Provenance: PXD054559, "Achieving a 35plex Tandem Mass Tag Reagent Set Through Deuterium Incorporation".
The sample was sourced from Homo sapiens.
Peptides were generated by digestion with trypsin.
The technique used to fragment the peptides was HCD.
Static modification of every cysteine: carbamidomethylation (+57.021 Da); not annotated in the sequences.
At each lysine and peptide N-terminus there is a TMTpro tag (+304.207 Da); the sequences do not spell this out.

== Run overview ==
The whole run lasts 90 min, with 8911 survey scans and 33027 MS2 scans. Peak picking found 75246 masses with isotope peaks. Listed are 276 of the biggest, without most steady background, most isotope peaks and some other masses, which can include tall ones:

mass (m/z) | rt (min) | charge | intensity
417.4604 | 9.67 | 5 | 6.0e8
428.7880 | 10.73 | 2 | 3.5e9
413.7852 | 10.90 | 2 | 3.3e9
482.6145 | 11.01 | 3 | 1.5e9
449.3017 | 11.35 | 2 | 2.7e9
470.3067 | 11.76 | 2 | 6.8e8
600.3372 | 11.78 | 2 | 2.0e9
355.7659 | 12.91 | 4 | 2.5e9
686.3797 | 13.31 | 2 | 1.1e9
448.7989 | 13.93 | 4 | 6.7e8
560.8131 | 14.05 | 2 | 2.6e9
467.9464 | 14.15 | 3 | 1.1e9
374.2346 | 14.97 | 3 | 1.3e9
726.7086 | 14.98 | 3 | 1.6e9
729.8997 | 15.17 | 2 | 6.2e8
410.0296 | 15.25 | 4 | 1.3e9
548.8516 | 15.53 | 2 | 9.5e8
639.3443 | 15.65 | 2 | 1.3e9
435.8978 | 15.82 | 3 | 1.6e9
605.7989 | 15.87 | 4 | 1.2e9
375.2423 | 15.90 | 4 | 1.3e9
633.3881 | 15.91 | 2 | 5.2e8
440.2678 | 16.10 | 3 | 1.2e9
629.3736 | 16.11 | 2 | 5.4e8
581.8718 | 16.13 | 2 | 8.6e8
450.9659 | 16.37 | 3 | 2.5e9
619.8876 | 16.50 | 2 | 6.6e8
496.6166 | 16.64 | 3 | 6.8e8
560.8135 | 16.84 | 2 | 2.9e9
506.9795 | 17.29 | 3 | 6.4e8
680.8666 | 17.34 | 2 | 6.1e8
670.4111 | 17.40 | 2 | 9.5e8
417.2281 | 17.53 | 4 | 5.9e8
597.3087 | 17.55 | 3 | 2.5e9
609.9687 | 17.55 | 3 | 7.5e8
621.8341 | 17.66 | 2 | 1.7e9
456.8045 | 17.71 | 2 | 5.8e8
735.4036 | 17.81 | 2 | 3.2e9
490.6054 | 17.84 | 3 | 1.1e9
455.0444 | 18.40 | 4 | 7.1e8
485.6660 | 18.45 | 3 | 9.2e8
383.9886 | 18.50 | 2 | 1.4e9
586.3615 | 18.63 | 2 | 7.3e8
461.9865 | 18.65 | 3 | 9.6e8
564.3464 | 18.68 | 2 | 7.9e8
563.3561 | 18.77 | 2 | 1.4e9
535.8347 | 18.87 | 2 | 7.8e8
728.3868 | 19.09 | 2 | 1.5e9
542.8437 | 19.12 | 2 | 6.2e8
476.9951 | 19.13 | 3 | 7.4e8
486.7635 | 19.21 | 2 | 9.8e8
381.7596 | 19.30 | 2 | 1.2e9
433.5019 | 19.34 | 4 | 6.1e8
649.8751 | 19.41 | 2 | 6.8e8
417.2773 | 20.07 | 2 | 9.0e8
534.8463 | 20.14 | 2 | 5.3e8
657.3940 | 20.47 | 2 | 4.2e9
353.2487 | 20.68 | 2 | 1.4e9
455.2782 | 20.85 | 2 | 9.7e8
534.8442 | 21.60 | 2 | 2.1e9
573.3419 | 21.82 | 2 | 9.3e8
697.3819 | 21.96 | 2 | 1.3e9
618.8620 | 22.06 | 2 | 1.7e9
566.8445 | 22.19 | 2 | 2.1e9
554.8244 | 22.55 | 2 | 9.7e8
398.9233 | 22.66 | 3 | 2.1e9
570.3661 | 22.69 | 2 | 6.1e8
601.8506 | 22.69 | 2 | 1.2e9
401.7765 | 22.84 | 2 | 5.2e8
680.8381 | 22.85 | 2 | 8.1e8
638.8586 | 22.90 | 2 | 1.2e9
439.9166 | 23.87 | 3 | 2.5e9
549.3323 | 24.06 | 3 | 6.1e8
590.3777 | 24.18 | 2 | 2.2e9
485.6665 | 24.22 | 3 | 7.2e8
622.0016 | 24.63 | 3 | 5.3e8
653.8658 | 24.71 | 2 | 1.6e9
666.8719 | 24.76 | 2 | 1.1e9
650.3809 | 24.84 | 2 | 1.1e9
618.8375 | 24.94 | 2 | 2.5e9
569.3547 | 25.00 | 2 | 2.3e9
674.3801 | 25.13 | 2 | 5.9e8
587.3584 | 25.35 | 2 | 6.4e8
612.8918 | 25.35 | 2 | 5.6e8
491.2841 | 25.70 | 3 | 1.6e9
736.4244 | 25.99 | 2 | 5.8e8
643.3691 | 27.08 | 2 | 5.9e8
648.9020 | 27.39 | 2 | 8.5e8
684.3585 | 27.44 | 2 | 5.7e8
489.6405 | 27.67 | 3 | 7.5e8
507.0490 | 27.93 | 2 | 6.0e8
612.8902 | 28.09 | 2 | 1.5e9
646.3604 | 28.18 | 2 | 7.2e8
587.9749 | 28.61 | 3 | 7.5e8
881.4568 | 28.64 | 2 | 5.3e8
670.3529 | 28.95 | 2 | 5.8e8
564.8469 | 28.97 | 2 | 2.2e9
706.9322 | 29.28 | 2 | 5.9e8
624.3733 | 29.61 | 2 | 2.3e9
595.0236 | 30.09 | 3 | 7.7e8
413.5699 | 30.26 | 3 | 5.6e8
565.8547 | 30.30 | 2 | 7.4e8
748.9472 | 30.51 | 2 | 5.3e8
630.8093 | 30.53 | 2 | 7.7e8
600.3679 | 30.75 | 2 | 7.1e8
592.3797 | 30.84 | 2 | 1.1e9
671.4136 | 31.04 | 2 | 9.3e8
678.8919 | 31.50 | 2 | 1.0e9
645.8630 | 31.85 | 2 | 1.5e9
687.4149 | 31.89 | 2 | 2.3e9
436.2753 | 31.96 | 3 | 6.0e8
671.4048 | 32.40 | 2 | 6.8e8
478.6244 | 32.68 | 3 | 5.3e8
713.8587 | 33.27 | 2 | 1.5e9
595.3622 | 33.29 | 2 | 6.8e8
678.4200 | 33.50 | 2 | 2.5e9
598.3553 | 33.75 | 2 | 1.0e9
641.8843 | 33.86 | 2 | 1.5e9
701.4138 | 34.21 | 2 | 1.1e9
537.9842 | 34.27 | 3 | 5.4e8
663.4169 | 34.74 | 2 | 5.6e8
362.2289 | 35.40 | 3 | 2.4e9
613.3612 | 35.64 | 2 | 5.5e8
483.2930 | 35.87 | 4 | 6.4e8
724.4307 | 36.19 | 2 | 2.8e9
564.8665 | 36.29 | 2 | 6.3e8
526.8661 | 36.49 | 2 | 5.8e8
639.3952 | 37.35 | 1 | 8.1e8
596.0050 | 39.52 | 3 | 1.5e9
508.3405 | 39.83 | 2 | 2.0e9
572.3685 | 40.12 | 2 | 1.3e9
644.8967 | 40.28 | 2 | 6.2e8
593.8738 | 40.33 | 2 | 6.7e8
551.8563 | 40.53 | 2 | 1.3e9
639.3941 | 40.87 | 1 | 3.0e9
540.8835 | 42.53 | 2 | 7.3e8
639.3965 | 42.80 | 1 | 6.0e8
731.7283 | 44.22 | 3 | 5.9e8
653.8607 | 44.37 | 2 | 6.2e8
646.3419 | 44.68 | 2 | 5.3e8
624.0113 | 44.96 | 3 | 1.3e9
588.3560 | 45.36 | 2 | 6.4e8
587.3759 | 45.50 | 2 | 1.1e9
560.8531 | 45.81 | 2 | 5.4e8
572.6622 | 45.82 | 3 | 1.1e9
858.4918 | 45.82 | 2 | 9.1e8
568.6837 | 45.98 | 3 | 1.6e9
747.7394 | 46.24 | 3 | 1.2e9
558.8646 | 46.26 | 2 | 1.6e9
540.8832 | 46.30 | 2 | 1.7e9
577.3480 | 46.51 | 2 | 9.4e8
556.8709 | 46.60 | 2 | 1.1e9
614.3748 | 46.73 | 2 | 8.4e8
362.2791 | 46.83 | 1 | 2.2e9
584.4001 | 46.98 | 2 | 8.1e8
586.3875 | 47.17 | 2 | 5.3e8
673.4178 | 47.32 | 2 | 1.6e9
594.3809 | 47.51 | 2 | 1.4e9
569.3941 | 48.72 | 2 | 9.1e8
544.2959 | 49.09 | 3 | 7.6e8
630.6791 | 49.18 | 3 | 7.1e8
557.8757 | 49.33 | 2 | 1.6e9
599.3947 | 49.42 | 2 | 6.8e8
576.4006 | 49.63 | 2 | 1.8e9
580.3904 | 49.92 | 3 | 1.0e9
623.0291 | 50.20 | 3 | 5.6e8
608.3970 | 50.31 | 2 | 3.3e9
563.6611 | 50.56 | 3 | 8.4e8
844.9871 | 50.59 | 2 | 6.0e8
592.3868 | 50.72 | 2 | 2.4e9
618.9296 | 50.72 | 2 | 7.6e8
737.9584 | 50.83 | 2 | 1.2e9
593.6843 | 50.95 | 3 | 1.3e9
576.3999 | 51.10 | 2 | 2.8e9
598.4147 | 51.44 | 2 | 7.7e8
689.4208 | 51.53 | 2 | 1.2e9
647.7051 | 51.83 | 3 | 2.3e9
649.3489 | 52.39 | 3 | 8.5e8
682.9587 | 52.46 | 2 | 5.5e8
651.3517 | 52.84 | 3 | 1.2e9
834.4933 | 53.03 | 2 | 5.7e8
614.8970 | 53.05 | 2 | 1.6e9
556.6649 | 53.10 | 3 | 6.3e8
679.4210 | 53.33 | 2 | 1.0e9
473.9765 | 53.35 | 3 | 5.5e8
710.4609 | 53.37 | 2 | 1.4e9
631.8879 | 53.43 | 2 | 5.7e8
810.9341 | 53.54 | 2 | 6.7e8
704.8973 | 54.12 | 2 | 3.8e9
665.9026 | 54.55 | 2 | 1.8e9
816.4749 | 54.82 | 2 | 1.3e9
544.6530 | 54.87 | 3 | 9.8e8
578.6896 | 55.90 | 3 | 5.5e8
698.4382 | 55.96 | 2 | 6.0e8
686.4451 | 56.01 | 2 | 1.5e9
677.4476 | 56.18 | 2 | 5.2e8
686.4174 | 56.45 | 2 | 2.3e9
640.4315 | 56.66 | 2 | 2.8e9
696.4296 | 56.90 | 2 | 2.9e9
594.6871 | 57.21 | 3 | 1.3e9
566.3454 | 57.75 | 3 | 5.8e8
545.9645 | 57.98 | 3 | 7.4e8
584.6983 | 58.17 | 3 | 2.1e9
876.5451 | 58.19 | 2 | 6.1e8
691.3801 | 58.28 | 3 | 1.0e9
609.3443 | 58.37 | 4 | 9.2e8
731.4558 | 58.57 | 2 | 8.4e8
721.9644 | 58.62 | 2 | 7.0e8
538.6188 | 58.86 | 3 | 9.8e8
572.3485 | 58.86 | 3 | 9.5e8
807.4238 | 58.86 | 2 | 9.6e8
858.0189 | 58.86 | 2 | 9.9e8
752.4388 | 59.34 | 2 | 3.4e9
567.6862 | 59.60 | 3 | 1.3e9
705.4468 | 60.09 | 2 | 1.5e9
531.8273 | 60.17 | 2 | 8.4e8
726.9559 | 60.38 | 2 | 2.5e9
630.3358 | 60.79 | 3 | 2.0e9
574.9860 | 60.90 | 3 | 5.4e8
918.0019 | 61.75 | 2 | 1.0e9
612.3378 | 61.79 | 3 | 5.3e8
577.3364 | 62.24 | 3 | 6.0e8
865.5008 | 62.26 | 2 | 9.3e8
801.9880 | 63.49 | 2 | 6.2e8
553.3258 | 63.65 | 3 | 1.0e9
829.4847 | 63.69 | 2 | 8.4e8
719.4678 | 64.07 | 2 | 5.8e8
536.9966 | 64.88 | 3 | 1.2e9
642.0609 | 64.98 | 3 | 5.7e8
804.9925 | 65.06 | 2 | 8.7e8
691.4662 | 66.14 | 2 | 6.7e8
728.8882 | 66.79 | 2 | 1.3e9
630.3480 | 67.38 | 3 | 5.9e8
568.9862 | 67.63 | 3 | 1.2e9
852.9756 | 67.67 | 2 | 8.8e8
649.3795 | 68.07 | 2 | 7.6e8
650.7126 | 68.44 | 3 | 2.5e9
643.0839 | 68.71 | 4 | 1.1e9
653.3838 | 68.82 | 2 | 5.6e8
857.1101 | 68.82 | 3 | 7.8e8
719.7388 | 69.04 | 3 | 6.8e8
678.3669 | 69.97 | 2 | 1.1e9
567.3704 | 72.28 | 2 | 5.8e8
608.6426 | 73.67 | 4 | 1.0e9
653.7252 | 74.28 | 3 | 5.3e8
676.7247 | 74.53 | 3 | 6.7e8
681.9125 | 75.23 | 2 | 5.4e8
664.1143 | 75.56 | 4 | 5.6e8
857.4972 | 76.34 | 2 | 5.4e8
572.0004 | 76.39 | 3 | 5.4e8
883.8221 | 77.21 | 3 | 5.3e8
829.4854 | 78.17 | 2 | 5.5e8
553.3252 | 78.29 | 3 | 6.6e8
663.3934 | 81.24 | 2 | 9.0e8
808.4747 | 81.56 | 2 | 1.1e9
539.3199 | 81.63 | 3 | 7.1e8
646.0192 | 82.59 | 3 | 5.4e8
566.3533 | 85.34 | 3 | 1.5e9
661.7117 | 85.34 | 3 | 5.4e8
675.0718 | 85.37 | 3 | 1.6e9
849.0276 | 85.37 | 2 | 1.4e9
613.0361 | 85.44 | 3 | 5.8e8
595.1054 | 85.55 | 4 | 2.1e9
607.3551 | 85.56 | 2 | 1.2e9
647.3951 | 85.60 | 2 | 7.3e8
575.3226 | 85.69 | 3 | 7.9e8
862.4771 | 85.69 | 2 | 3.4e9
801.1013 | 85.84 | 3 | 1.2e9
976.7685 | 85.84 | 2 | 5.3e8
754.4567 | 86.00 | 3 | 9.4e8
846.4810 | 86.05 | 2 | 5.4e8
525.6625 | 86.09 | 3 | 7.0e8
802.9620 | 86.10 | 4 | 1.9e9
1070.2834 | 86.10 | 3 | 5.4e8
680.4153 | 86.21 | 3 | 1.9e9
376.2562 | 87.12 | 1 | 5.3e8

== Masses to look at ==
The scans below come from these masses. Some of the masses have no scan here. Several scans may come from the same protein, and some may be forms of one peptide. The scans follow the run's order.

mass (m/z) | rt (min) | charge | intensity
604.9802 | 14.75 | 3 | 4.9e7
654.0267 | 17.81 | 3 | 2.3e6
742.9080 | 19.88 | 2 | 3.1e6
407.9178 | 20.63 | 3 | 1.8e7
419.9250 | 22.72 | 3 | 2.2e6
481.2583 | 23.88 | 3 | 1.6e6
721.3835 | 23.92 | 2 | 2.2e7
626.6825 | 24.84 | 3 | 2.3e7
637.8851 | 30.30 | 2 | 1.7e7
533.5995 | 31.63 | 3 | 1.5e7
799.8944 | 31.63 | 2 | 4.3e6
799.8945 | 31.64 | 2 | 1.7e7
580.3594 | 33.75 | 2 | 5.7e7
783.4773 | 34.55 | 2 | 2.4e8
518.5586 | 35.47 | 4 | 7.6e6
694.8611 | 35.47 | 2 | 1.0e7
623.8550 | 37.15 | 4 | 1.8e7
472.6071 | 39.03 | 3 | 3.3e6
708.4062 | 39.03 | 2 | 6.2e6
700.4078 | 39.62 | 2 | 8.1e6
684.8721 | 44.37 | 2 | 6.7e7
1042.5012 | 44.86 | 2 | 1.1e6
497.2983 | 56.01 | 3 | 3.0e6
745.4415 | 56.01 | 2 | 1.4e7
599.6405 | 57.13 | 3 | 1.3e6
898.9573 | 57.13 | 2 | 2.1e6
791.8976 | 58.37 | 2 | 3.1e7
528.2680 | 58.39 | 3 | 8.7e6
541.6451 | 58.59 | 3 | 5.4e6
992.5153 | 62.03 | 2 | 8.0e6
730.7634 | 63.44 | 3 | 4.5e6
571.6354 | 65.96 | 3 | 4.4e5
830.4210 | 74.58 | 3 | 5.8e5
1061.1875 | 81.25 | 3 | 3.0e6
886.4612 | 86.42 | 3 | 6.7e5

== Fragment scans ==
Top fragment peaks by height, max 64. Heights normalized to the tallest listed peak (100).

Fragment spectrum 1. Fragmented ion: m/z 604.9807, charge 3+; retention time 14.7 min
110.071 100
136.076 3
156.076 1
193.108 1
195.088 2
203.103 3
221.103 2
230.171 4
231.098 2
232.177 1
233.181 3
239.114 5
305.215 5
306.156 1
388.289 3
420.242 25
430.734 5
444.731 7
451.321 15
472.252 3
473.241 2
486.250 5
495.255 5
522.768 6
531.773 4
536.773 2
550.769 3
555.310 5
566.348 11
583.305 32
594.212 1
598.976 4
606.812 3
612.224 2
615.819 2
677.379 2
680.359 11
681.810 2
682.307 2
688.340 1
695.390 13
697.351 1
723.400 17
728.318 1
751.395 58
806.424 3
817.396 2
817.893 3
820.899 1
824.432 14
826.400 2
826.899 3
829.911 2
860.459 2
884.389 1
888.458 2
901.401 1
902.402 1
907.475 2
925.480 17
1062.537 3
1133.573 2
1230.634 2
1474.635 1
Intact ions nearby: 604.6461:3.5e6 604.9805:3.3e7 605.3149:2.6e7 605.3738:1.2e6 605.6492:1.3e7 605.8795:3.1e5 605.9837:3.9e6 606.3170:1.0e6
Sequences that fit:
1. DYPAHTEEDK - 0.99
From: Regulator of microtubule dynamics protein 1 (RMDN1, Q96DB5)
Assignments:
- 110.07: imm. H
- 136.08: imm. Y
- 203.10: internal TE-CO
- 221.10: internal HT-H2O
- 231.10: internal TE
- 239.11: internal HT
- 305.22: intact tag
- 306.16: internal PAH
- 420.24: b1
- 444.73: b5++
- 451.32: y1
- 486.25: b6-H2O++
- 495.26: b6++
- 522.77: y6-H2O++
- 531.77: y6++
- 550.77: b7-H2O++
- 555.31: a2
- 566.35: y2
- 583.31: b2
- 598.98: precursor-H2O+++
- 606.81: y8-H2O++
- 615.82: y8++
- 677.38: y3-H2O
- 680.36: b3
- 681.81: b9++
- 682.31: b9++ 13C
- 688.34: y9-H2O++
- 695.39: y3
- 697.35: y9++
- 723.40: a4
- 751.40: b4
- 806.42: y4-H2O
- 824.43: y4
- 860.46: a5
- 888.46: b5
- 907.48: y5-H2O
- 925.48: y5
- 1062.54: y6
- 1133.57: y7
- 1230.63: y8

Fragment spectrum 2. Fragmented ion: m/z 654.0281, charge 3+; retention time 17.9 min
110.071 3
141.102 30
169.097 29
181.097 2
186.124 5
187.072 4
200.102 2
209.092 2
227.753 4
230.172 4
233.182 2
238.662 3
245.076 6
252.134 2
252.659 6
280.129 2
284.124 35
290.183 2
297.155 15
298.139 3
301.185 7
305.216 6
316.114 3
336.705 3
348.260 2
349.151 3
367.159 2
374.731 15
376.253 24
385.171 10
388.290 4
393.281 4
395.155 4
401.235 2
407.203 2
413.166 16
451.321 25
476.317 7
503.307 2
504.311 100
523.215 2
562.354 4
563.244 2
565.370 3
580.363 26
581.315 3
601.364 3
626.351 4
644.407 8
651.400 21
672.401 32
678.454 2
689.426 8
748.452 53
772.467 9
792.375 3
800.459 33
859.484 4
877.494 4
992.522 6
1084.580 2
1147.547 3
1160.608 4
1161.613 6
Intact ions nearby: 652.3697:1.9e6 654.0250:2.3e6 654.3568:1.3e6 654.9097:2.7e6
Sequences that fit:
1. AQPAQPADEPAEK - 0.99
From: Proteasome subunit alpha type-1 (PSMA1, P25786)
Assignments:
- 141.10: internal PA-CO
- 169.10: internal PA
- 187.07: internal AD
- 200.10: internal AQ
- 245.08: internal DE
- 280.13: internal EPA-H2O
- 284.12: internal PAD
- 297.16: internal QPA
- 298.14: internal EPA
- 305.22: intact tag
- 316.11: internal ADE
- 348.26: a1
- 374.73: y4++
- 376.25: b1
- 413.17: internal PADE
- 451.32: y1
- 476.32: a2
- 504.31: b2
- 562.35: y2-H2O
- 580.36: y2
- 601.36: b3
- 644.41: a4
- 651.40: y3
- 672.40: b4
- 748.45: y4
- 772.47: a5
- 800.46: b5
- 859.48: y5-H2O
- 877.49: y5
- 992.52: y6
- 1160.61: y8

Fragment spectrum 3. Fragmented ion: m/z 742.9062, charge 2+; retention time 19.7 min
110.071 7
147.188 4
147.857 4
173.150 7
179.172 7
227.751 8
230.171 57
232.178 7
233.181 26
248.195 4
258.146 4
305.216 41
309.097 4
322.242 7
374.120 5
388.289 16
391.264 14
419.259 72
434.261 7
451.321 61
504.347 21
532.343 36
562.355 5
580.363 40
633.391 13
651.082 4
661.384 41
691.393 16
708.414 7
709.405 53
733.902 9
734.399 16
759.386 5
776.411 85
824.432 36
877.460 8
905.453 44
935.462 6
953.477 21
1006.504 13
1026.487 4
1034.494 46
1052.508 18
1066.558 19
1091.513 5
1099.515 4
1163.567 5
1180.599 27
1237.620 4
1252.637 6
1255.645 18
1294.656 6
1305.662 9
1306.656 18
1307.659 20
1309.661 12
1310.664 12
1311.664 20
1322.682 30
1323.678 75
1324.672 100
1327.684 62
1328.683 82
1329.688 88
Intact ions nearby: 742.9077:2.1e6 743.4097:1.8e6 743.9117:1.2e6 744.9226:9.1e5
Sequences that fit:
1. NLEDEEK - 0.99
From: Outer kinetochore KNL1 complex subunit KNL1 (KNL1, Q8NG31)
Assignments:
- 305.22: intact tag
- 374.12: internal EDE
- 391.26: a1
- 419.26: b1
- 451.32: y1
- 504.35: a2
- 532.34: b2
- 562.36: y2-H2O
- 580.36: y2
- 633.39: a3
- 661.38: b3
- 691.39: y3-H2O
- 709.41: y3
- 733.90: precursor-H2O++
- 734.40: precursor-NH3++
- 759.39: b4-NH3
- 776.41: b4
- 824.43: y4
- 877.46: a5
- 905.45: b5
- 935.46: y5-H2O
- 953.48: y5
- 1006.50: a6
- 1034.49: b6
- 1066.56: y6

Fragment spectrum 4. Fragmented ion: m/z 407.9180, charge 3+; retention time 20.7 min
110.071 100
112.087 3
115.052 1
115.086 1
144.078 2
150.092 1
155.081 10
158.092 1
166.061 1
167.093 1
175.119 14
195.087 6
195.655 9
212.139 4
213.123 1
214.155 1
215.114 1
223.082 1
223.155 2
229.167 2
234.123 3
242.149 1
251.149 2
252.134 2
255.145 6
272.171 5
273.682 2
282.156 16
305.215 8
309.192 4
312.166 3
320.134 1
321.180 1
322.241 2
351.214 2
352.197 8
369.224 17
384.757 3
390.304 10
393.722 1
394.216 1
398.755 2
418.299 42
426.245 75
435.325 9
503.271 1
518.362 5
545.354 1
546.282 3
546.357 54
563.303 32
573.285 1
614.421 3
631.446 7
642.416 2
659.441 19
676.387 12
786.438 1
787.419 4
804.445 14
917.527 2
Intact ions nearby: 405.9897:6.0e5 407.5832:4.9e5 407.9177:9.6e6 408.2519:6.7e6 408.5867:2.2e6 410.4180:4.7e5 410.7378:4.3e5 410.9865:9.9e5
Sequences that fit:
1. IQLHGPPR - 0.99
From: Basigin (BSG, P35613)
Assignments:
- 110.07: imm. H
- 112.09: imm. R-NH3
- 155.08: internal GP
- 158.09: y1-NH3
- 167.09: internal HG-CO
- 175.12: y1
- 195.09: internal HG
- 214.16: internal QL-CO
- 223.16: internal LH-CO
- 242.15: internal QL
- 251.15: internal LH
- 252.13: internal GPP
- 255.15: y2-NH3
- 272.17: y2
- 282.16: y5++
- 305.22: intact tag
- 351.21: y3-H2O
- 352.20: y3-NH3
- 369.22: y3
- 390.30: a1
- 394.22: y7-NH3++
- 398.76: b4++
- 418.30: b1
- 426.25: y4
- 518.36: a2
- 546.28: y5-NH3
- 546.36: b2
- 563.30: y5
- 631.45: a3
- 642.42: b3-NH3
- 659.44: b3
- 676.39: y6
- 787.42: y7-NH3
- 804.45: y7

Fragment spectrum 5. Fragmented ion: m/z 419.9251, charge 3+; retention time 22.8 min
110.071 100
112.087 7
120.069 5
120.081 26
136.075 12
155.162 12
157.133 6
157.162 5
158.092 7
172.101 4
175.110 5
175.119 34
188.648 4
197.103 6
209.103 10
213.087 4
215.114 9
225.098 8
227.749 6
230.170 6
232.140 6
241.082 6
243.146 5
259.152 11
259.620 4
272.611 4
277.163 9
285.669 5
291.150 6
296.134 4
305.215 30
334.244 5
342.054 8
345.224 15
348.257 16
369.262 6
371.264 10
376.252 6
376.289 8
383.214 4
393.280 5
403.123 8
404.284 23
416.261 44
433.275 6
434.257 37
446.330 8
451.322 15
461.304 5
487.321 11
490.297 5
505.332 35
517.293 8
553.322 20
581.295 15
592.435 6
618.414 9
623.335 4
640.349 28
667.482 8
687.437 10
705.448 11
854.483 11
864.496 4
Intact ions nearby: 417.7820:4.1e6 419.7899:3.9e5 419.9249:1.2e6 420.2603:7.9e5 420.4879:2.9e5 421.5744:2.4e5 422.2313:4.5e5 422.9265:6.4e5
Sequences that fit:
1. VTISHAIGR - 0.99
From: RNA pseudouridylate synthase domain-containing protein 1 (RPUSD1, Q9UJJ7)
Assignments:
- 110.07: imm. H
- 112.09: imm. R-NH3
- 158.09: y1-NH3
- 175.12: y1
- 197.10: internal SH-CO
- 209.10: internal HA
- 215.11: y2-NH3
- 225.10: internal SH
- 232.14: y2
- 277.16: y5++
- 296.13: internal SHA
- 305.22: intact tag
- 345.22: y3
- 376.29: a1
- 404.28: b1
- 416.26: y4
- 487.32: b2-H2O
- 505.33: b2
- 553.32: y5
- 618.41: b3
- 640.35: y6
- 687.44: b4-H2O
- 705.45: b4
- 854.48: y8

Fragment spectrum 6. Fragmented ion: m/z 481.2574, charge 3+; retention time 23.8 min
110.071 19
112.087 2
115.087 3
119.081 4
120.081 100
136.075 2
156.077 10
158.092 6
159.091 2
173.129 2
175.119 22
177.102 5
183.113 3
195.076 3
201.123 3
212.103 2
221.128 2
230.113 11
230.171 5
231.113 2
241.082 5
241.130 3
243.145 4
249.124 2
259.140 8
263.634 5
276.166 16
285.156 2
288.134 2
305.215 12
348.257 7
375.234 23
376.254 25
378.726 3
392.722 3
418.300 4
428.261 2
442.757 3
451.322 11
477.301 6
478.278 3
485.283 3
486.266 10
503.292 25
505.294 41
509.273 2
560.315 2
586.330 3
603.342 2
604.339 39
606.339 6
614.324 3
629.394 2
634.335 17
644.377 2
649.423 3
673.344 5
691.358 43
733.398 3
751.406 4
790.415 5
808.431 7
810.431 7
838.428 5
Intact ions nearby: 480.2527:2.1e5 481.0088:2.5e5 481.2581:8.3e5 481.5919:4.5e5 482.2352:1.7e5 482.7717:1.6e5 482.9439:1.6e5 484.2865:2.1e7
Sequences that fit:
1. AEEGFTQVTR - 0.99
From: RNA-binding protein PNO1 (PNO1, Q9NRX1)
Assignments:
- 112.09: imm. R-NH3
- 120.08: imm. F
- 158.09: y1-NH3
- 173.13: internal VT-CO
- 175.12: y1
- 183.11: internal VT-H2O
- 201.12: internal VT
- 212.10: internal TQ-H2O
- 221.13: internal FT-CO
- 230.11: internal TQ
- 231.11: internal FT-H2O
- 243.15: y4-H2O++
- 249.12: internal FT
- 259.14: y2-NH3
- 276.17: y2
- 305.22: intact tag
- 348.26: a1
- 375.23: y3
- 376.25: b1
- 477.30: a2
- 485.28: y4-H2O
- 486.27: y4-NH3
- 503.29: y4
- 505.29: b2
- 586.33: y5-H2O
- 604.34: y5
- 606.34: a3
- 634.34: b3
- 673.34: b4-H2O
- 691.36: b4
- 733.40: y6-H2O
- 751.41: y6
- 790.42: y7-H2O
- 808.43: y7
- 810.43: a5
- 838.43: b5

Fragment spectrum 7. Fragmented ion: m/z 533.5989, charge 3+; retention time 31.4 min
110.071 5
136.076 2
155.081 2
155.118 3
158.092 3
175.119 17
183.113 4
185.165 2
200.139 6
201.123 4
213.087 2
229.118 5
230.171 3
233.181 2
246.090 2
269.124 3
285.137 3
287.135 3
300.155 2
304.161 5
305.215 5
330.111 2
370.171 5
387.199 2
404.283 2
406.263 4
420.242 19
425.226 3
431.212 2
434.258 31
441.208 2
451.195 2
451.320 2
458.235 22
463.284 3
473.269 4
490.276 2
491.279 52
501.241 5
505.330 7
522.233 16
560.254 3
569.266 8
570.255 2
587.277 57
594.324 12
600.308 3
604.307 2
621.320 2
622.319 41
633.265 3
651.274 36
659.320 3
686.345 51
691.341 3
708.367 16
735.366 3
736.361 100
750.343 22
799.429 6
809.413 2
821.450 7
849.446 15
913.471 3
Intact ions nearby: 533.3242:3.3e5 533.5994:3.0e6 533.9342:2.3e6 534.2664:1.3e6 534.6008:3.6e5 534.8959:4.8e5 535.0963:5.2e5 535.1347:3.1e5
Sequences that fit:
1. EGMNIVEAM[Oxidation]ER - 0.99
From: Peptidyl-prolyl cis-trans isomerase A (PPIA, P62937)
Assignments:
- 158.09: y1-NH3
- 175.12: y1
- 201.12: internal VE-CO
- 229.12: internal VE
- 246.09: internal MN
- 287.14: y2-NH3
- 300.16: internal VEA
- 304.16: y2
- 305.22: intact tag
- 387.20: y3-CH4SO
- 406.26: a1
- 434.26: b1
- 451.20: y3
- 458.24: y4-CH4SO
- 463.28: a2
- 473.27: b2-H2O
- 491.28: b2
- 522.23: y4
- 587.28: y5-CH4SO
- 594.32: a3
- 604.31: b3-H2O
- 622.32: b3
- 633.27: y5-H2O
- 651.27: y5
- 686.35: y6-CH4SO
- 708.37: a4
- 736.36: b4
- 750.34: y6
- 799.43: y7-CH4SO
- 821.45: a5
- 849.45: b5
- 913.47: y8-CH4SO

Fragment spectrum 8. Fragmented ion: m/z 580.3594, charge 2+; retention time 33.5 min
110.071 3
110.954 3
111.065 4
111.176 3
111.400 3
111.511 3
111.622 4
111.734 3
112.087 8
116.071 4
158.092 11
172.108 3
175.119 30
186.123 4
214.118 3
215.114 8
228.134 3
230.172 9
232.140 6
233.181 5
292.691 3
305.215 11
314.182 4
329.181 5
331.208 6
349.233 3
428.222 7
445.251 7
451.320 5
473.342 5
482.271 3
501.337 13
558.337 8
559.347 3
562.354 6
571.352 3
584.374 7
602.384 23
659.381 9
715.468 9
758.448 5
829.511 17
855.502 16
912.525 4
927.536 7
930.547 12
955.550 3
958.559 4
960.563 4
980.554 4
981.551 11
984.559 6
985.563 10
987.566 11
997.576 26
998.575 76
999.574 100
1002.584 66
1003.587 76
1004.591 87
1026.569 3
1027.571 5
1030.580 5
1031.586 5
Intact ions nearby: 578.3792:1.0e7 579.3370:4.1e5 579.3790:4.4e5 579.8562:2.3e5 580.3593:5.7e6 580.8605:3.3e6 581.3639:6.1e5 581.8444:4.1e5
Sequences that fit:
1. PVTINVGR - 0.99
From: Probable ATP-dependent RNA helicase DDX41 (DDX41, Q9UJV9)
Assignments:
- 112.09: imm. R-NH3
- 158.09: y1-NH3
- 175.12: y1
- 215.11: y2-NH3
- 232.14: y2
- 305.22: intact tag
- 314.18: y3-NH3
- 329.18: internal TIN
- 331.21: y3
- 428.22: y4-NH3
- 445.25: y4
- 473.34: a2
- 501.34: b2
- 558.34: y5
- 571.35: precursor-H2O++
- 584.37: b3-H2O
- 602.38: b3
- 659.38: y6
- 715.47: b4
- 758.45: y7
- 829.51: b5

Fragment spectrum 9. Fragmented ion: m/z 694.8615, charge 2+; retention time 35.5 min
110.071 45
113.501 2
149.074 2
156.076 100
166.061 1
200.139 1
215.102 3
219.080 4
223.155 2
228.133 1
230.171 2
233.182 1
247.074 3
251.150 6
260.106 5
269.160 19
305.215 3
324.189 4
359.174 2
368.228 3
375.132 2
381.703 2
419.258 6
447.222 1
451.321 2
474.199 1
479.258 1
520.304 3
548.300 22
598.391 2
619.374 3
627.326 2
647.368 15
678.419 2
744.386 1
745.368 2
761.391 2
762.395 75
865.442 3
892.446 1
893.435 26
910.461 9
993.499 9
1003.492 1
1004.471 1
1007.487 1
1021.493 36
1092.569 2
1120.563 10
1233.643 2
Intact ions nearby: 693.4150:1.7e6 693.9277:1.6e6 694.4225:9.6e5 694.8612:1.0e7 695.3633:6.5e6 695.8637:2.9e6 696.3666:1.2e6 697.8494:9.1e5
Sequences that fit:
1. NEVDMQVLH - 0.99
From: Glutamine--tRNA ligase (QARS1, P47897)
Assignments:
- 110.07: imm. H
- 156.08: y1
- 200.14: internal QV-CO
- 215.10: internal VD
- 219.08: internal DM-CO
- 228.13: internal QV
- 247.07: internal DM
- 251.15: y2-H2O
- 260.11: internal MQ
- 269.16: y2
- 305.22: intact tag
- 359.17: internal MQV
- 368.23: y3
- 375.13: internal DMQ
- 419.26: b1
- 474.20: internal VDMQ
- 479.26: y4-NH3
- 520.30: a2
- 548.30: b2
- 619.37: a3
- 627.33: y5
- 647.37: b3
- 744.39: b4-H2O
- 745.37: b4-NH3
- 762.40: b4
- 865.44: a5
- 893.44: b5
- 993.50: a6
- 1004.47: b6-NH3
- 1021.49: b6
- 1092.57: a7
- 1120.56: b7
- 1233.64: b8

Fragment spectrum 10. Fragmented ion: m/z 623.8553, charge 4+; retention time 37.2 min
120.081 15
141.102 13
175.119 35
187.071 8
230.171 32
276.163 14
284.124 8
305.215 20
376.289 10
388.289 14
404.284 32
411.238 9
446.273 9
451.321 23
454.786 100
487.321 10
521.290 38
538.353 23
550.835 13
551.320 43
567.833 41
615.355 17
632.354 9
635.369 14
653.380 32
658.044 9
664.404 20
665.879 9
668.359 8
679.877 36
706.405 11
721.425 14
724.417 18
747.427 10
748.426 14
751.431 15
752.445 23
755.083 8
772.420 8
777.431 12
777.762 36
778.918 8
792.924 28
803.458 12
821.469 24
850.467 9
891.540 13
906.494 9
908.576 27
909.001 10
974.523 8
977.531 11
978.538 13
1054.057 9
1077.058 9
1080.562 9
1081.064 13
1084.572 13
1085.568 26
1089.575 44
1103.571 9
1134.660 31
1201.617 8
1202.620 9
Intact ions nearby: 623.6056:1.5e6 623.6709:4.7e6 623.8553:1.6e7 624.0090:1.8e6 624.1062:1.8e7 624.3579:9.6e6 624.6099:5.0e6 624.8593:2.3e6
Sequences that fit:
1. TDFKEEPEPGFKR - 0.99
From: Glutamine--tRNA ligase (QARS1, P47897)
Assignments:
- 120.08: imm. F
- 175.12: y1
- 284.12: internal EPG
- 305.22: intact tag
- 446.27: y5-NH3++
- 454.79: y5++
- 521.29: b2
- 550.84: b4++
- 567.83: y7++
- 615.36: b5++
- 632.35: y8++
- 658.04: y11+++
- 668.36: b3
- 679.88: b6++
- 792.92: b8++
- 891.54: y5-NH3
- 1134.66: y7

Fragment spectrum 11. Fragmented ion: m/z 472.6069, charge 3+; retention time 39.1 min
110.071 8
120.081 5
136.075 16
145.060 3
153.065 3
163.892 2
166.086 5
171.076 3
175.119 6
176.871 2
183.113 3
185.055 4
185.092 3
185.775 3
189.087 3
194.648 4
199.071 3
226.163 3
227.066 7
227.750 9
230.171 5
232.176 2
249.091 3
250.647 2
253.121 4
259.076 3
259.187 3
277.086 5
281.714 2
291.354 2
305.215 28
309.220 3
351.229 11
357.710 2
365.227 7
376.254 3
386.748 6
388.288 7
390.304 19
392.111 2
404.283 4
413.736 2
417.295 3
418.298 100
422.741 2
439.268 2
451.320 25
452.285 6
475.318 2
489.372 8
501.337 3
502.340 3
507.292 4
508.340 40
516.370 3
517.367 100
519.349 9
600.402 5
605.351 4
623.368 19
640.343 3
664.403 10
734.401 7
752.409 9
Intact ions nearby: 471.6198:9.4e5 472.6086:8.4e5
Sequences that fit:
1. LVM[Oxidation]EDGK - 0.99
From: Glutamine--tRNA ligase (QARS1, P47897)
Assignments:
- 226.16: y1++
- 249.09: internal M[Oxidation]E-CO
- 259.08: internal M[Oxidation]E-H2O
- 277.09: internal M[Oxidation]E
- 305.22: intact tag
- 390.30: a1
- 392.11: internal M[Oxidation]ED
- 418.30: b1
- 451.32: y1
- 489.37: a2
- 508.34: y2
- 517.37: b2
- 600.40: b3-CH4SO
- 623.37: y3
- 664.40: b3
- 734.40: y4-H2O
- 752.41: y4

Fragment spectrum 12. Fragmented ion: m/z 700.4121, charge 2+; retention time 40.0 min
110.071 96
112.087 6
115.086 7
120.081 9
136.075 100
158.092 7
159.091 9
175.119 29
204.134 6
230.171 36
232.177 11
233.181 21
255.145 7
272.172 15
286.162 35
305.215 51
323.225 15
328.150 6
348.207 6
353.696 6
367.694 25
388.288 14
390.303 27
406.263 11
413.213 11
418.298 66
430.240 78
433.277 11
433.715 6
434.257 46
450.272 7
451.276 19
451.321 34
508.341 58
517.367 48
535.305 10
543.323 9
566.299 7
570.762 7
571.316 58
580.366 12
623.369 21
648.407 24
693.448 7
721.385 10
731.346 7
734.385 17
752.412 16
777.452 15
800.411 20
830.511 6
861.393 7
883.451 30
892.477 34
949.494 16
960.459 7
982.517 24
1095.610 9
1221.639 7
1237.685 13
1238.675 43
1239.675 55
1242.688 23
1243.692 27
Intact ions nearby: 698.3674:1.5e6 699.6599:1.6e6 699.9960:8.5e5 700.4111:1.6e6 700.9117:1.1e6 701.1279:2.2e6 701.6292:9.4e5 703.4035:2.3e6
Compared with scan 11, this peptide measures about 15.99 Da lighter. Shared peaks include scan 11's b1, b2, y1, y2, y3 and y4. Shifted by that mass: that scan's b3 to 648.41.
Sequences that fit:
1. LVMEDGK - 0.99
From: Glutamine--tRNA ligase (QARS1, P47897)
Assignments:
- 305.22: intact tag
- 390.30: a1
- 418.30: b1
- 433.72: y5-NH3++
- 451.32: y1
- 508.34: y2
- 517.37: b2
- 623.37: y3
- 648.41: b3
- 752.41: y4
- 777.45: b4
- 883.45: y5
- 892.48: b5
- 949.49: b6
- 982.52: y6

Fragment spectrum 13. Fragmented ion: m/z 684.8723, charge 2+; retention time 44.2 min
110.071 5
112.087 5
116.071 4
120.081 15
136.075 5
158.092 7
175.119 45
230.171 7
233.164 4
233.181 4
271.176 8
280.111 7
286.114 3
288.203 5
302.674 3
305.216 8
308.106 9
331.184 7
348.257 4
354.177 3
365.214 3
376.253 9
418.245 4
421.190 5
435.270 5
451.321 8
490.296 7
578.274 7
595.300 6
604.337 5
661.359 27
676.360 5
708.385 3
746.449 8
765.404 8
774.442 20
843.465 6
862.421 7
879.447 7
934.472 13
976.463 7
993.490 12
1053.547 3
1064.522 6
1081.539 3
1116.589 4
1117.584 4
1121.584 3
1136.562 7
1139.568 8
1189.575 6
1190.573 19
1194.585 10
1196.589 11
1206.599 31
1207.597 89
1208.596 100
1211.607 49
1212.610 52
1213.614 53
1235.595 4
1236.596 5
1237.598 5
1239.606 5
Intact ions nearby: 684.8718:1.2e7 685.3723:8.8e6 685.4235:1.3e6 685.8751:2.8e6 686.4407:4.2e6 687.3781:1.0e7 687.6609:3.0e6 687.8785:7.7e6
Sequences that fit:
1. ANNGICFLR - 0.99
From: Glutamine--tRNA ligase (QARS1, P47897)
Assignments:
- 112.09: imm. R-NH3
- 120.08: imm. F
- 158.09: y1-NH3
- 175.12: y1
- 271.18: y2-NH3
- 286.11: internal NNG
- 288.20: y2
- 305.22: intact tag
- 348.26: a1
- 376.25: b1
- 418.25: y3-NH3
- 421.19: internal ICF
- 435.27: y3
- 490.30: b2
- 578.27: y4-NH3
- 595.30: y4
- 604.34: b3
- 661.36: b4
- 676.36: precursor-NH3++
- 708.39: y5
- 746.45: a5
- 765.40: y6
- 774.44: b5
- 862.42: y7-NH3
- 879.45: y7
- 934.47: b6
- 976.46: y8-NH3
- 993.49: y8
- 1053.55: a7
- 1064.52: b7-NH3
- 1081.54: b7

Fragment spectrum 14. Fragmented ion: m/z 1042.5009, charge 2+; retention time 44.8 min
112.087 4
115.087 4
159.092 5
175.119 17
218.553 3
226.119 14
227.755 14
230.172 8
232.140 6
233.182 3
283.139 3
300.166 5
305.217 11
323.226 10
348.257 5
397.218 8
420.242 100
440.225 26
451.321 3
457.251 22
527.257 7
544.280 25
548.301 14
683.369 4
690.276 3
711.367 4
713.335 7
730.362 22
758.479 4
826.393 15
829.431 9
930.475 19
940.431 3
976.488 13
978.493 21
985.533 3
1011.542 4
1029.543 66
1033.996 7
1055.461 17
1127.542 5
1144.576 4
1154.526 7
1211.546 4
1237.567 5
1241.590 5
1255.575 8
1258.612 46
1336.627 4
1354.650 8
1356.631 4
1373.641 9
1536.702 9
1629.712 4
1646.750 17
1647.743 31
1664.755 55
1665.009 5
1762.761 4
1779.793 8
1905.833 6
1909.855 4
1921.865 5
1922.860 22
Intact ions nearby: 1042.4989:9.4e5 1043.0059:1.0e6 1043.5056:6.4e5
Sequences that fit:
1. N[Deamidated]QYDNDVTVWSPQGR - 0.99
From: Proteasome subunit alpha type-1 (PSMA1, P25786)
Assignments:
- 112.09: imm. R-NH3
- 159.09: imm. W
- 175.12: y1
- 226.12: internal PQ
- 232.14: y2
- 283.14: internal PQG
- 420.24: b1
- 440.23: y4-NH3
- 457.25: y4
- 527.26: y5-NH3
- 544.28: y5
- 548.30: b2
- 683.37: a3
- 711.37: b3
- 713.34: y6-NH3
- 730.36: y6
- 826.39: b4
- 829.43: y7
- 930.48: y8
- 940.43: b5
- 1011.54: y9-H2O
- 1029.54: y9
- 1034.00: precursor-NH3++
- 1055.46: b6
- 1127.54: y10-NH3
- 1144.58: y10
- 1154.53: b7
- 1237.57: b8-H2O
- 1241.59: y11-NH3
- 1255.58: b8
- 1258.61: y11
- 1336.63: b9-H2O
- 1354.65: b9
- 1356.63: y12-NH3
- 1373.64: y12
- 1536.70: y13
- 1646.75: y14-H2O
- 1647.74: y14-NH3
- 1664.76: y14

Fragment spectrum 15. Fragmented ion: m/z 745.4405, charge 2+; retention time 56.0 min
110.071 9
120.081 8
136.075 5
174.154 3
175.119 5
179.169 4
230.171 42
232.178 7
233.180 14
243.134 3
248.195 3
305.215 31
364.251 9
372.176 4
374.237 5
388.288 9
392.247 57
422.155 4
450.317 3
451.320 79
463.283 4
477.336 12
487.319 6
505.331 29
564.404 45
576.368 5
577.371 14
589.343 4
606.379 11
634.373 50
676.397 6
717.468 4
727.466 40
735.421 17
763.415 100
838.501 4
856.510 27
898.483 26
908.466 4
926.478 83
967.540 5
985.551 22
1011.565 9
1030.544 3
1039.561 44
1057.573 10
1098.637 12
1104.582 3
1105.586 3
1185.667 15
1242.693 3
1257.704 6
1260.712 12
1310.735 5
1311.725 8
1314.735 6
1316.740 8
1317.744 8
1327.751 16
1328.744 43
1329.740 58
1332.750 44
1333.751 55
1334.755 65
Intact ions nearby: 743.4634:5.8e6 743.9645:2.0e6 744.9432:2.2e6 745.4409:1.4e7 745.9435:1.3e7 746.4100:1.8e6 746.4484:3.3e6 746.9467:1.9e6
Sequences that fit:
1. SIEEYLK - 0.99
From: Isoform 2 of Ras GTPase-activating protein nGAP (RASAL2, Q9UJF2-2) (or a close relative)
Assignments:
- 136.08: imm. Y
- 243.13: internal IE
- 305.22: intact tag
- 364.25: a1
- 372.18: internal IEE
- 392.25: b1
- 422.16: internal EEY
- 451.32: y1
- 477.34: a2
- 487.32: b2-H2O
- 505.33: b2
- 564.40: y2
- 606.38: a3
- 634.37: b3
- 727.47: y3
- 735.42: a4
- 763.42: b4
- 838.50: y4-H2O
- 856.51: y4
- 898.48: a5
- 908.47: b5-H2O
- 926.48: b5
- 967.54: y5-H2O
- 985.55: y5
- 1011.57: a6
- 1039.56: b6
- 1098.64: y6

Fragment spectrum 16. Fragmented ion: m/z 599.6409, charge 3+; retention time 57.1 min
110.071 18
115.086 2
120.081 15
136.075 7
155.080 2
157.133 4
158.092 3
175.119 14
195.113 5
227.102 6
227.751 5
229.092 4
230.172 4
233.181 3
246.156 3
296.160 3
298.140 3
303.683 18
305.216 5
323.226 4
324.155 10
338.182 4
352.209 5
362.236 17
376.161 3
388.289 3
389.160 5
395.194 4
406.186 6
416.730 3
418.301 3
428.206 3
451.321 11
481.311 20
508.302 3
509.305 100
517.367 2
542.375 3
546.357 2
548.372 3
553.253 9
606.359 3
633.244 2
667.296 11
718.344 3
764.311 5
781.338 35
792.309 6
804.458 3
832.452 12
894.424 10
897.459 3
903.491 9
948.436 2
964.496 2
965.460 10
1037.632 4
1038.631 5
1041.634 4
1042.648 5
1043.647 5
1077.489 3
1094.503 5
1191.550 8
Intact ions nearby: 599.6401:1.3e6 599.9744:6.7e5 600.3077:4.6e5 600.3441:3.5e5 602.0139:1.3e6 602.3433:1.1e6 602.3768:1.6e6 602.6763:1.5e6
Sequences that fit:
1. GFPPEAINNFCAR - 0.99
From: Glutamine--tRNA ligase (QARS1, P47897)
Assignments:
- 120.08: imm. F
- 158.09: y1-NH3
- 175.12: y1
- 195.11: internal PP
- 227.10: internal PE
- 229.09: internal NN
- 246.16: y2
- 298.14: internal PEA
- 305.22: intact tag
- 324.16: internal PPE
- 362.24: b1
- 376.16: internal NNF
- 389.16: y3-NH3
- 395.19: internal PPEA
- 406.19: y3
- 481.31: a2
- 509.31: b2
- 553.25: y4
- 606.36: b3
- 667.30: y5
- 718.34: y12++
- 764.31: y6-NH3
- 781.34: y6
- 804.46: a5
- 832.45: b5
- 894.42: y7
- 903.49: b6
- 948.44: y8-NH3
- 965.46: y8
- 1077.49: y9-NH3
- 1094.50: y9
- 1191.55: y10

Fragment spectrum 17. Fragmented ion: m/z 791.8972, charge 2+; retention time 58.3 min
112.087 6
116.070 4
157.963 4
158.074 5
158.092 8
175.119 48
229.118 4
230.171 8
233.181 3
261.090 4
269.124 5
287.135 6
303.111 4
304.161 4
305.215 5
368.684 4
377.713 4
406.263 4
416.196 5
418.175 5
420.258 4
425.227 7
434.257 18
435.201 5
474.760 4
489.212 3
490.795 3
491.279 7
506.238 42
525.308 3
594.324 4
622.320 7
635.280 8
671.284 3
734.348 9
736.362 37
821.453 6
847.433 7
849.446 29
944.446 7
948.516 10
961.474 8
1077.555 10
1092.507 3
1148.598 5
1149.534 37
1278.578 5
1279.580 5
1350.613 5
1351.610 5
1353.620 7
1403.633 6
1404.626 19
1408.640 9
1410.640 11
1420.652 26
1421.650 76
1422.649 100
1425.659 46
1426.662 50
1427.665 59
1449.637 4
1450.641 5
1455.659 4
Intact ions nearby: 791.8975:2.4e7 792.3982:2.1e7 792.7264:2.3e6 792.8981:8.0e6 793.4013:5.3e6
Relative to scan 7, this peptide measures about 16.00 Da lighter. The peaks in common include scan 7's b1, b2, b3, b4, b5, y1 and y2. Moved by the same mass: scan 7's y3 to 435.20, y4 to 506.24, y5 to 635.28, y6 to 734.35.
Sequences that fit:
1. EGMNIVEAMER - 0.99
From: Peptidyl-prolyl cis-trans isomerase A (PPIA, P62937)
Assignments:
- 112.09: imm. R-NH3
- 158.09: y1-NH3
- 175.12: y1
- 287.14: y2-NH3
- 303.11: internal GMN
- 304.16: y2
- 305.22: intact tag
- 406.26: a1
- 416.20: internal GMNI
- 418.18: y3-NH3
- 434.26: b1
- 435.20: y3
- 489.21: y4-NH3
- 491.28: b2
- 506.24: y4
- 594.32: a3
- 622.32: b3
- 635.28: y5
- 734.35: y6
- 736.36: b4
- 821.45: a5
- 847.43: y7
- 849.45: b5
- 944.45: y8-NH3
- 948.52: b6
- 961.47: y8
- 1077.56: b7
- 1092.51: y9
- 1148.60: b8
- 1149.53: y10

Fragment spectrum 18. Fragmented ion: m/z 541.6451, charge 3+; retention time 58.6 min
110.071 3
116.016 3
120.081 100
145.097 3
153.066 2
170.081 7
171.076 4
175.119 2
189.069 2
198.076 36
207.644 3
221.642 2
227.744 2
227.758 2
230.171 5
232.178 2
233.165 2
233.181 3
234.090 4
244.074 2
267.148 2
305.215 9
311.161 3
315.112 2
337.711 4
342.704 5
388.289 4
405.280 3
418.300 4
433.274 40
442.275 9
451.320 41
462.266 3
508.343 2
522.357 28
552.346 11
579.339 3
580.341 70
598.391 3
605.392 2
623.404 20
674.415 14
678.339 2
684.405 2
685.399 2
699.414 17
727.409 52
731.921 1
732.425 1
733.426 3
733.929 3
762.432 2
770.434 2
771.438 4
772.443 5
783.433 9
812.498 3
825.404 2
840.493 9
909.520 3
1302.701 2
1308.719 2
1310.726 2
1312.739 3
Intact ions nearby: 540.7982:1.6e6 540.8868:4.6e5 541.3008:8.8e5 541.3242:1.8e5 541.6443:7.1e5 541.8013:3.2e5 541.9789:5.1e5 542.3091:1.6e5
Sequences that fit:
1. QFFICTAK - 0.99
From: Peptidyl-prolyl cis-trans isomerase A (PPIA, P62937) (or a close relative)
Assignments:
- 120.08: imm. F
- 305.22: intact tag
- 405.28: a1
- 433.27: b1
- 451.32: y1
- 522.36: y2
- 552.35: a2
- 580.34: b2
- 605.39: y3-H2O
- 623.40: y3
- 699.41: a3
- 727.41: b3
- 783.43: y4
- 812.50: a4
- 840.49: b4

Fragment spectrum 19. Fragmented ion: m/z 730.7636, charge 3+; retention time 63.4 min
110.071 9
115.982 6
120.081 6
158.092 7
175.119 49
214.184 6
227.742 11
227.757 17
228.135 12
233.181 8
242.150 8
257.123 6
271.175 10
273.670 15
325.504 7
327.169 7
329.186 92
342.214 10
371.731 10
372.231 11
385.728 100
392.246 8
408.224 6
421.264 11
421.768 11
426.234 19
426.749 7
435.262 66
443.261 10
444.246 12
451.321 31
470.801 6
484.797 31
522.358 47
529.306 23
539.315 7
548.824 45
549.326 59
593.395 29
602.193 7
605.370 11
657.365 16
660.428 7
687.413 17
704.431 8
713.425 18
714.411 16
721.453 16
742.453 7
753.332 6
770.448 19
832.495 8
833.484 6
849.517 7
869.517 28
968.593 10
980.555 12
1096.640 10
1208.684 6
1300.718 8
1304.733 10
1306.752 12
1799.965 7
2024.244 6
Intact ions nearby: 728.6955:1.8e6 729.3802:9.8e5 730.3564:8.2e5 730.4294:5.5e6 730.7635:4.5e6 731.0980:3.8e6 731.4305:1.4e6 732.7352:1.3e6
Sequences that fit: unidentified

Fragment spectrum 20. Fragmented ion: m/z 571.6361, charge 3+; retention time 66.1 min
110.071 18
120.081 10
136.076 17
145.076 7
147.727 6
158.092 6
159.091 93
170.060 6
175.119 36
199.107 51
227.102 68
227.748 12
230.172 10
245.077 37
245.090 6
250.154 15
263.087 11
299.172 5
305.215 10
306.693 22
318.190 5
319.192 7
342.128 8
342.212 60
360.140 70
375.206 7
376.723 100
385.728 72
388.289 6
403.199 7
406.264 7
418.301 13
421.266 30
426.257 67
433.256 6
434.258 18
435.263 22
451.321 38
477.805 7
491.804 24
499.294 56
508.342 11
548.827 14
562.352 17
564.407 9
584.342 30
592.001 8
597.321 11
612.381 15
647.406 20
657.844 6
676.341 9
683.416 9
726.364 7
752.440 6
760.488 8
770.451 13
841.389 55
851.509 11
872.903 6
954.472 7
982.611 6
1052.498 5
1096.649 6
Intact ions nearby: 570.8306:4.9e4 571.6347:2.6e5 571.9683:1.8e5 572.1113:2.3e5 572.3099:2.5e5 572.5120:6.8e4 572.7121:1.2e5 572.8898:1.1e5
Sequences that fit:
1. GHIASVLNAWPED - 0.99
From: NADP-dependent malic enzyme (ME1, P48163)
Assignments:
- 110.07: imm. H
- 159.09: imm. W
- 199.11: internal PE-CO
- 227.10: internal PE
- 245.08: y2-H2O
- 250.15: b2++
- 263.09: y2
- 299.17: internal LNA
- 305.22: intact tag
- 306.69: b3++
- 342.13: y3-H2O
- 342.21: b4++
- 360.14: y3
- 376.72: b5-H2O++
- 385.73: b5++
- 426.26: b6-H2O++
- 435.26: b6++
- 491.80: b7++
- 499.29: b2
- 548.83: b8++
- 584.34: b9++
- 612.38: b3
- 676.34: y12++
- 683.42: b4
- 752.44: b5-H2O
- 770.45: b5
- 851.51: b6-H2O
- 982.61: b7
- 1096.65: b8

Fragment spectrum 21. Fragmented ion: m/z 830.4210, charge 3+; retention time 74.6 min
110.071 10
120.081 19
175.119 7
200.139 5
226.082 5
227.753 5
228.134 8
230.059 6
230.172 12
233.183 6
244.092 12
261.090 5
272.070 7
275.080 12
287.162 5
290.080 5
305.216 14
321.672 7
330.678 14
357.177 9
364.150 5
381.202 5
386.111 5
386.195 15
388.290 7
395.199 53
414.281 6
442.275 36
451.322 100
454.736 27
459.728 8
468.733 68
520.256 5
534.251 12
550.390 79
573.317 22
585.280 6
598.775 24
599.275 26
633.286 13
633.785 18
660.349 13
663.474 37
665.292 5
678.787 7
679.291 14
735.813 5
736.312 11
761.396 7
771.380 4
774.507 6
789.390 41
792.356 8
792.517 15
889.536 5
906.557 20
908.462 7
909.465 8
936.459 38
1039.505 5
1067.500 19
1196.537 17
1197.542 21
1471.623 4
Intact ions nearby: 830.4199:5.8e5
Sequences that fit:
1. HMSEFMECNLNELVK - 0.99
From: Proteasome subunit alpha type-1 (PSMA1, P25786)
Assignments:
- 110.07: imm. H
- 120.08: imm. F
- 200.14: internal NL-CO
- 226.08: internal NE-H2O
- 228.13: internal NL
- 244.09: internal NE
- 261.09: internal ME
- 272.07: internal EC-H2O
- 275.08: internal CN
- 287.16: b2++
- 290.08: internal EC
- 305.22: intact tag
- 321.67: b3-H2O++
- 330.68: b3++
- 357.18: internal LNE
- 364.15: internal SEF
- 386.20: b4-H2O++
- 395.20: b4++
- 414.28: a1
- 442.28: b1
- 451.32: y1
- 459.73: b5-H2O++
- 468.73: b5++
- 534.25: b6++
- 550.39: y2
- 573.32: b2
- 598.78: b7++
- 599.28: b7++ 13C
- 660.35: b3
- 663.47: y3
- 678.79: b8++
- 735.81: b9++
- 761.40: a4
- 771.38: b4-H2O
- 774.51: y4-H2O
- 789.39: b4
- 792.36: b10++
- 792.52: y4
- 889.54: y5-NH3
- 906.56: y5
- 908.46: a5
- 909.47: a5 13C
- 936.46: b5
- 1039.51: a6
- 1067.50: b6
- 1196.54: b7
- 1197.54: b7 13C

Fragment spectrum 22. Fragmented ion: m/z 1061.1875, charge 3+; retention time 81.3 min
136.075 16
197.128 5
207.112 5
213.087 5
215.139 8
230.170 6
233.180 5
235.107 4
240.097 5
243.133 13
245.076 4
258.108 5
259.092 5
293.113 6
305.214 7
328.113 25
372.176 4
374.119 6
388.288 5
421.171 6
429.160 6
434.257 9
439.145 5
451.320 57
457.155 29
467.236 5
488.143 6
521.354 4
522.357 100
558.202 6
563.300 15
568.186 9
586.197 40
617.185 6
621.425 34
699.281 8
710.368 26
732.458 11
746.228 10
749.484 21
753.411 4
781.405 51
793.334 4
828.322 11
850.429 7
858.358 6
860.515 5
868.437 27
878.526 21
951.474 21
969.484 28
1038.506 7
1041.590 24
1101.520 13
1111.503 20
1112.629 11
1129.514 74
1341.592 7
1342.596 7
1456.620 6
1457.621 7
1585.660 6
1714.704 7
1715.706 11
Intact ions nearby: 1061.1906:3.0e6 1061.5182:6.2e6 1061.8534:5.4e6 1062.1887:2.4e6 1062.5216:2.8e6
Sequences that fit:
1. EEFASTCPDDEEIELAYEQVAK - 0.99
From: Chloride intracellular channel protein 1 (CLIC1, O00299)
Assignments:
- 136.08: imm. Y
- 207.11: internal AY-CO
- 213.09: internal PD
- 215.14: internal EI-CO
- 235.11: internal AY
- 240.10: internal EQ-H2O
- 243.13: internal EI
- 245.08: internal DE
- 258.11: internal EQ
- 259.09: internal EE
- 293.11: internal YE
- 305.21: intact tag
- 328.11: internal PDD
- 372.18: internal EEI
- 374.12: internal DEE
- 421.17: internal YEQ
- 434.26: b1
- 451.32: y1
- 457.16: internal PDDE
- 488.14: internal CPDD
- 522.36: y2
- 563.30: b2
- 586.20: internal PDDEE
- 621.43: y3
- 699.28: internal PDDEEI
- 710.37: b3
- 732.46: y4-NH3
- 749.48: y4
- 753.41: a4
- 781.41: b4
- 850.43: b5-H2O
- 860.52: y5-H2O
- 868.44: b5
- 878.53: y5
- 951.47: b6-H2O
- 969.48: b6
- 1041.59: y6
- 1101.52: a7
- 1111.50: b7-H2O
- 1112.63: y7
- 1129.51: b7
- 1341.59: b9
- 1342.60: b9 13C
- 1456.62: b10
- 1457.62: b10 13C
- 1585.66: b11
- 1714.70: b12
- 1715.71: b12 13C

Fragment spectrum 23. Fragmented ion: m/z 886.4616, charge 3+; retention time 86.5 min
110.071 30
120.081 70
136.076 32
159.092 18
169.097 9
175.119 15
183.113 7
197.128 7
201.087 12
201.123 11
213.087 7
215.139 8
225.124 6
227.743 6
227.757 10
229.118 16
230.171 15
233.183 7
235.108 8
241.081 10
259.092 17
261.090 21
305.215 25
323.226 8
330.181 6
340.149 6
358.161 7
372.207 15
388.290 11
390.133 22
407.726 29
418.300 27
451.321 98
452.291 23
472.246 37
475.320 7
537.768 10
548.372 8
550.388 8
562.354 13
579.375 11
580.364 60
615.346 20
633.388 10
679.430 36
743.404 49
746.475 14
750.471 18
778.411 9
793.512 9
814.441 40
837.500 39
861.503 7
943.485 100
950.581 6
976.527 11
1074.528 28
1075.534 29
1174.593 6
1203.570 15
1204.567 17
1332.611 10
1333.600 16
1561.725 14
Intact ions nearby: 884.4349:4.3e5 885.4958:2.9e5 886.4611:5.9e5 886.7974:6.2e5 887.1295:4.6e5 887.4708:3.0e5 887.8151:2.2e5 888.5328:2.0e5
Sequences that fit:
1. FYQAEMEELDFISAVEK - 0.99
From: Serpin B6 (SERPINB6, P35237)
Assignments:
- 120.08: imm. F
- 136.08: imm. Y
- 183.11: internal IS-H2O
- 201.09: internal AE
- 201.12: internal IS
- 229.12: internal LD
- 241.08: internal EE-H2O
- 259.09: internal EE
- 261.09: internal EM
- 305.22: intact tag
- 340.15: internal ELD-H2O
- 358.16: internal ELD
- 390.13: internal EME
- 451.32: y1
- 562.35: y2-H2O
- 580.36: y2
- 615.35: b2
- 679.43: y3
- 743.40: b3
- 750.47: y4
- 814.44: b4
- 837.50: y5
- 943.49: b5
- 950.58: y6
- 1074.53: b6
- 1075.53: b6 13C
- 1203.57: b7
- 1204.57: b7 13C
- 1332.61: b8

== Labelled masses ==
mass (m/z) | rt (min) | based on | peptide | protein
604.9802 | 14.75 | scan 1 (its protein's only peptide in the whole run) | DYPAHTEEDK | RMDN1 (rests on one peptide)
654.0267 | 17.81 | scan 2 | AQPAQPADEPAEK | PSMA1
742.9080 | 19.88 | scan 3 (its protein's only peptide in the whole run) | NLEDEEK | KNL1 (rests on one peptide)
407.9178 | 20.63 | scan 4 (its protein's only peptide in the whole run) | IQLHGPPR | BSG (rests on one peptide)
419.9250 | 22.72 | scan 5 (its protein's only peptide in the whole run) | VTISHAIGR | RPUSD1 (rests on one peptide)
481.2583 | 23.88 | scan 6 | AEEGFTQVTR | PNO1
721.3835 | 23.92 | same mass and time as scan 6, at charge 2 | AEEGFTQVTR | PNO1
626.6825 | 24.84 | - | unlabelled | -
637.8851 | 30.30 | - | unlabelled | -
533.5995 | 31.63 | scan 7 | EGMNIVEAM[Oxidation]ER | PPIA
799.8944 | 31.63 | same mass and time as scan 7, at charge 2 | EGMNIVEAM[Oxidation]ER | PPIA
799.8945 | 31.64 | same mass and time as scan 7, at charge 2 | EGMNIVEAM[Oxidation]ER | PPIA
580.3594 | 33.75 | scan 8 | PVTINVGR | DDX41
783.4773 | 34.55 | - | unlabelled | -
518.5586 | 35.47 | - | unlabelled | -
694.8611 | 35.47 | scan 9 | NEVDMQVLH | QARS1
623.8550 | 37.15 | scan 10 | TDFKEEPEPGFKR | QARS1
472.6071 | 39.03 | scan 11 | LVM[Oxidation]EDGK | QARS1
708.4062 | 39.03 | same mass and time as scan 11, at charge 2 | LVM[Oxidation]EDGK | QARS1
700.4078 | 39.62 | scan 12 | LVMEDGK | QARS1
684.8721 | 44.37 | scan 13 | ANNGICFLR | QARS1
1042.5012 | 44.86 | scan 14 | N[Deamidated]QYDNDVTVWSPQGR | PSMA1
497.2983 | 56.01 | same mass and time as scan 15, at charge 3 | SIEEYLK | RASAL2 (or a close relative)
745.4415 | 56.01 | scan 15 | SIEEYLK | RASAL2 (or a close relative)
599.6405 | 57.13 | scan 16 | GFPPEAINNFCAR | QARS1
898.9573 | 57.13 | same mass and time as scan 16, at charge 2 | GFPPEAINNFCAR | QARS1
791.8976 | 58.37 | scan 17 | EGMNIVEAMER | PPIA
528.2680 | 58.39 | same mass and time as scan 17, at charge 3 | EGMNIVEAMER | PPIA
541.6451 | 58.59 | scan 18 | QFFICTAK | PPIA (or a close relative)
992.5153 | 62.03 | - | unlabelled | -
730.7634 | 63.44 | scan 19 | unlabelled | -
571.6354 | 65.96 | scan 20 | GHIASVLNAWPED | ME1
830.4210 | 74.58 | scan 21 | HMSEFMECNLNELVK | PSMA1
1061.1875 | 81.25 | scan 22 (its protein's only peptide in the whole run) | EEFASTCPDDEEIELAYEQVAK | CLIC1 (rests on one peptide)
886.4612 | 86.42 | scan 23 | FYQAEMEELDFISAVEK | SERPINB6

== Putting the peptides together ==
- Scans 2, 14 and 21: 3 peptides of Proteasome subunit alpha type-1 (PSMA1, P25786). These scans cover residues 4-18, 175-189 and 244-256 of its 263 residues.
- Scans 7, 17 and 18: 2 peptides of Peptidyl-prolyl cis-trans isomerase A (PPIA, P62937). These scans cover residues 111-118 and 134-144 of its 165 residues. 1 of the peptides could also come from a close relative.
- Scans 9, 10, 11, 12, 13 and 16: 5 peptides of Glutamine--tRNA ligase (QARS1, P47897). These scans cover residues 167-175, 293-301, 406-412, 526-538 and 617-629 of its 775 residues.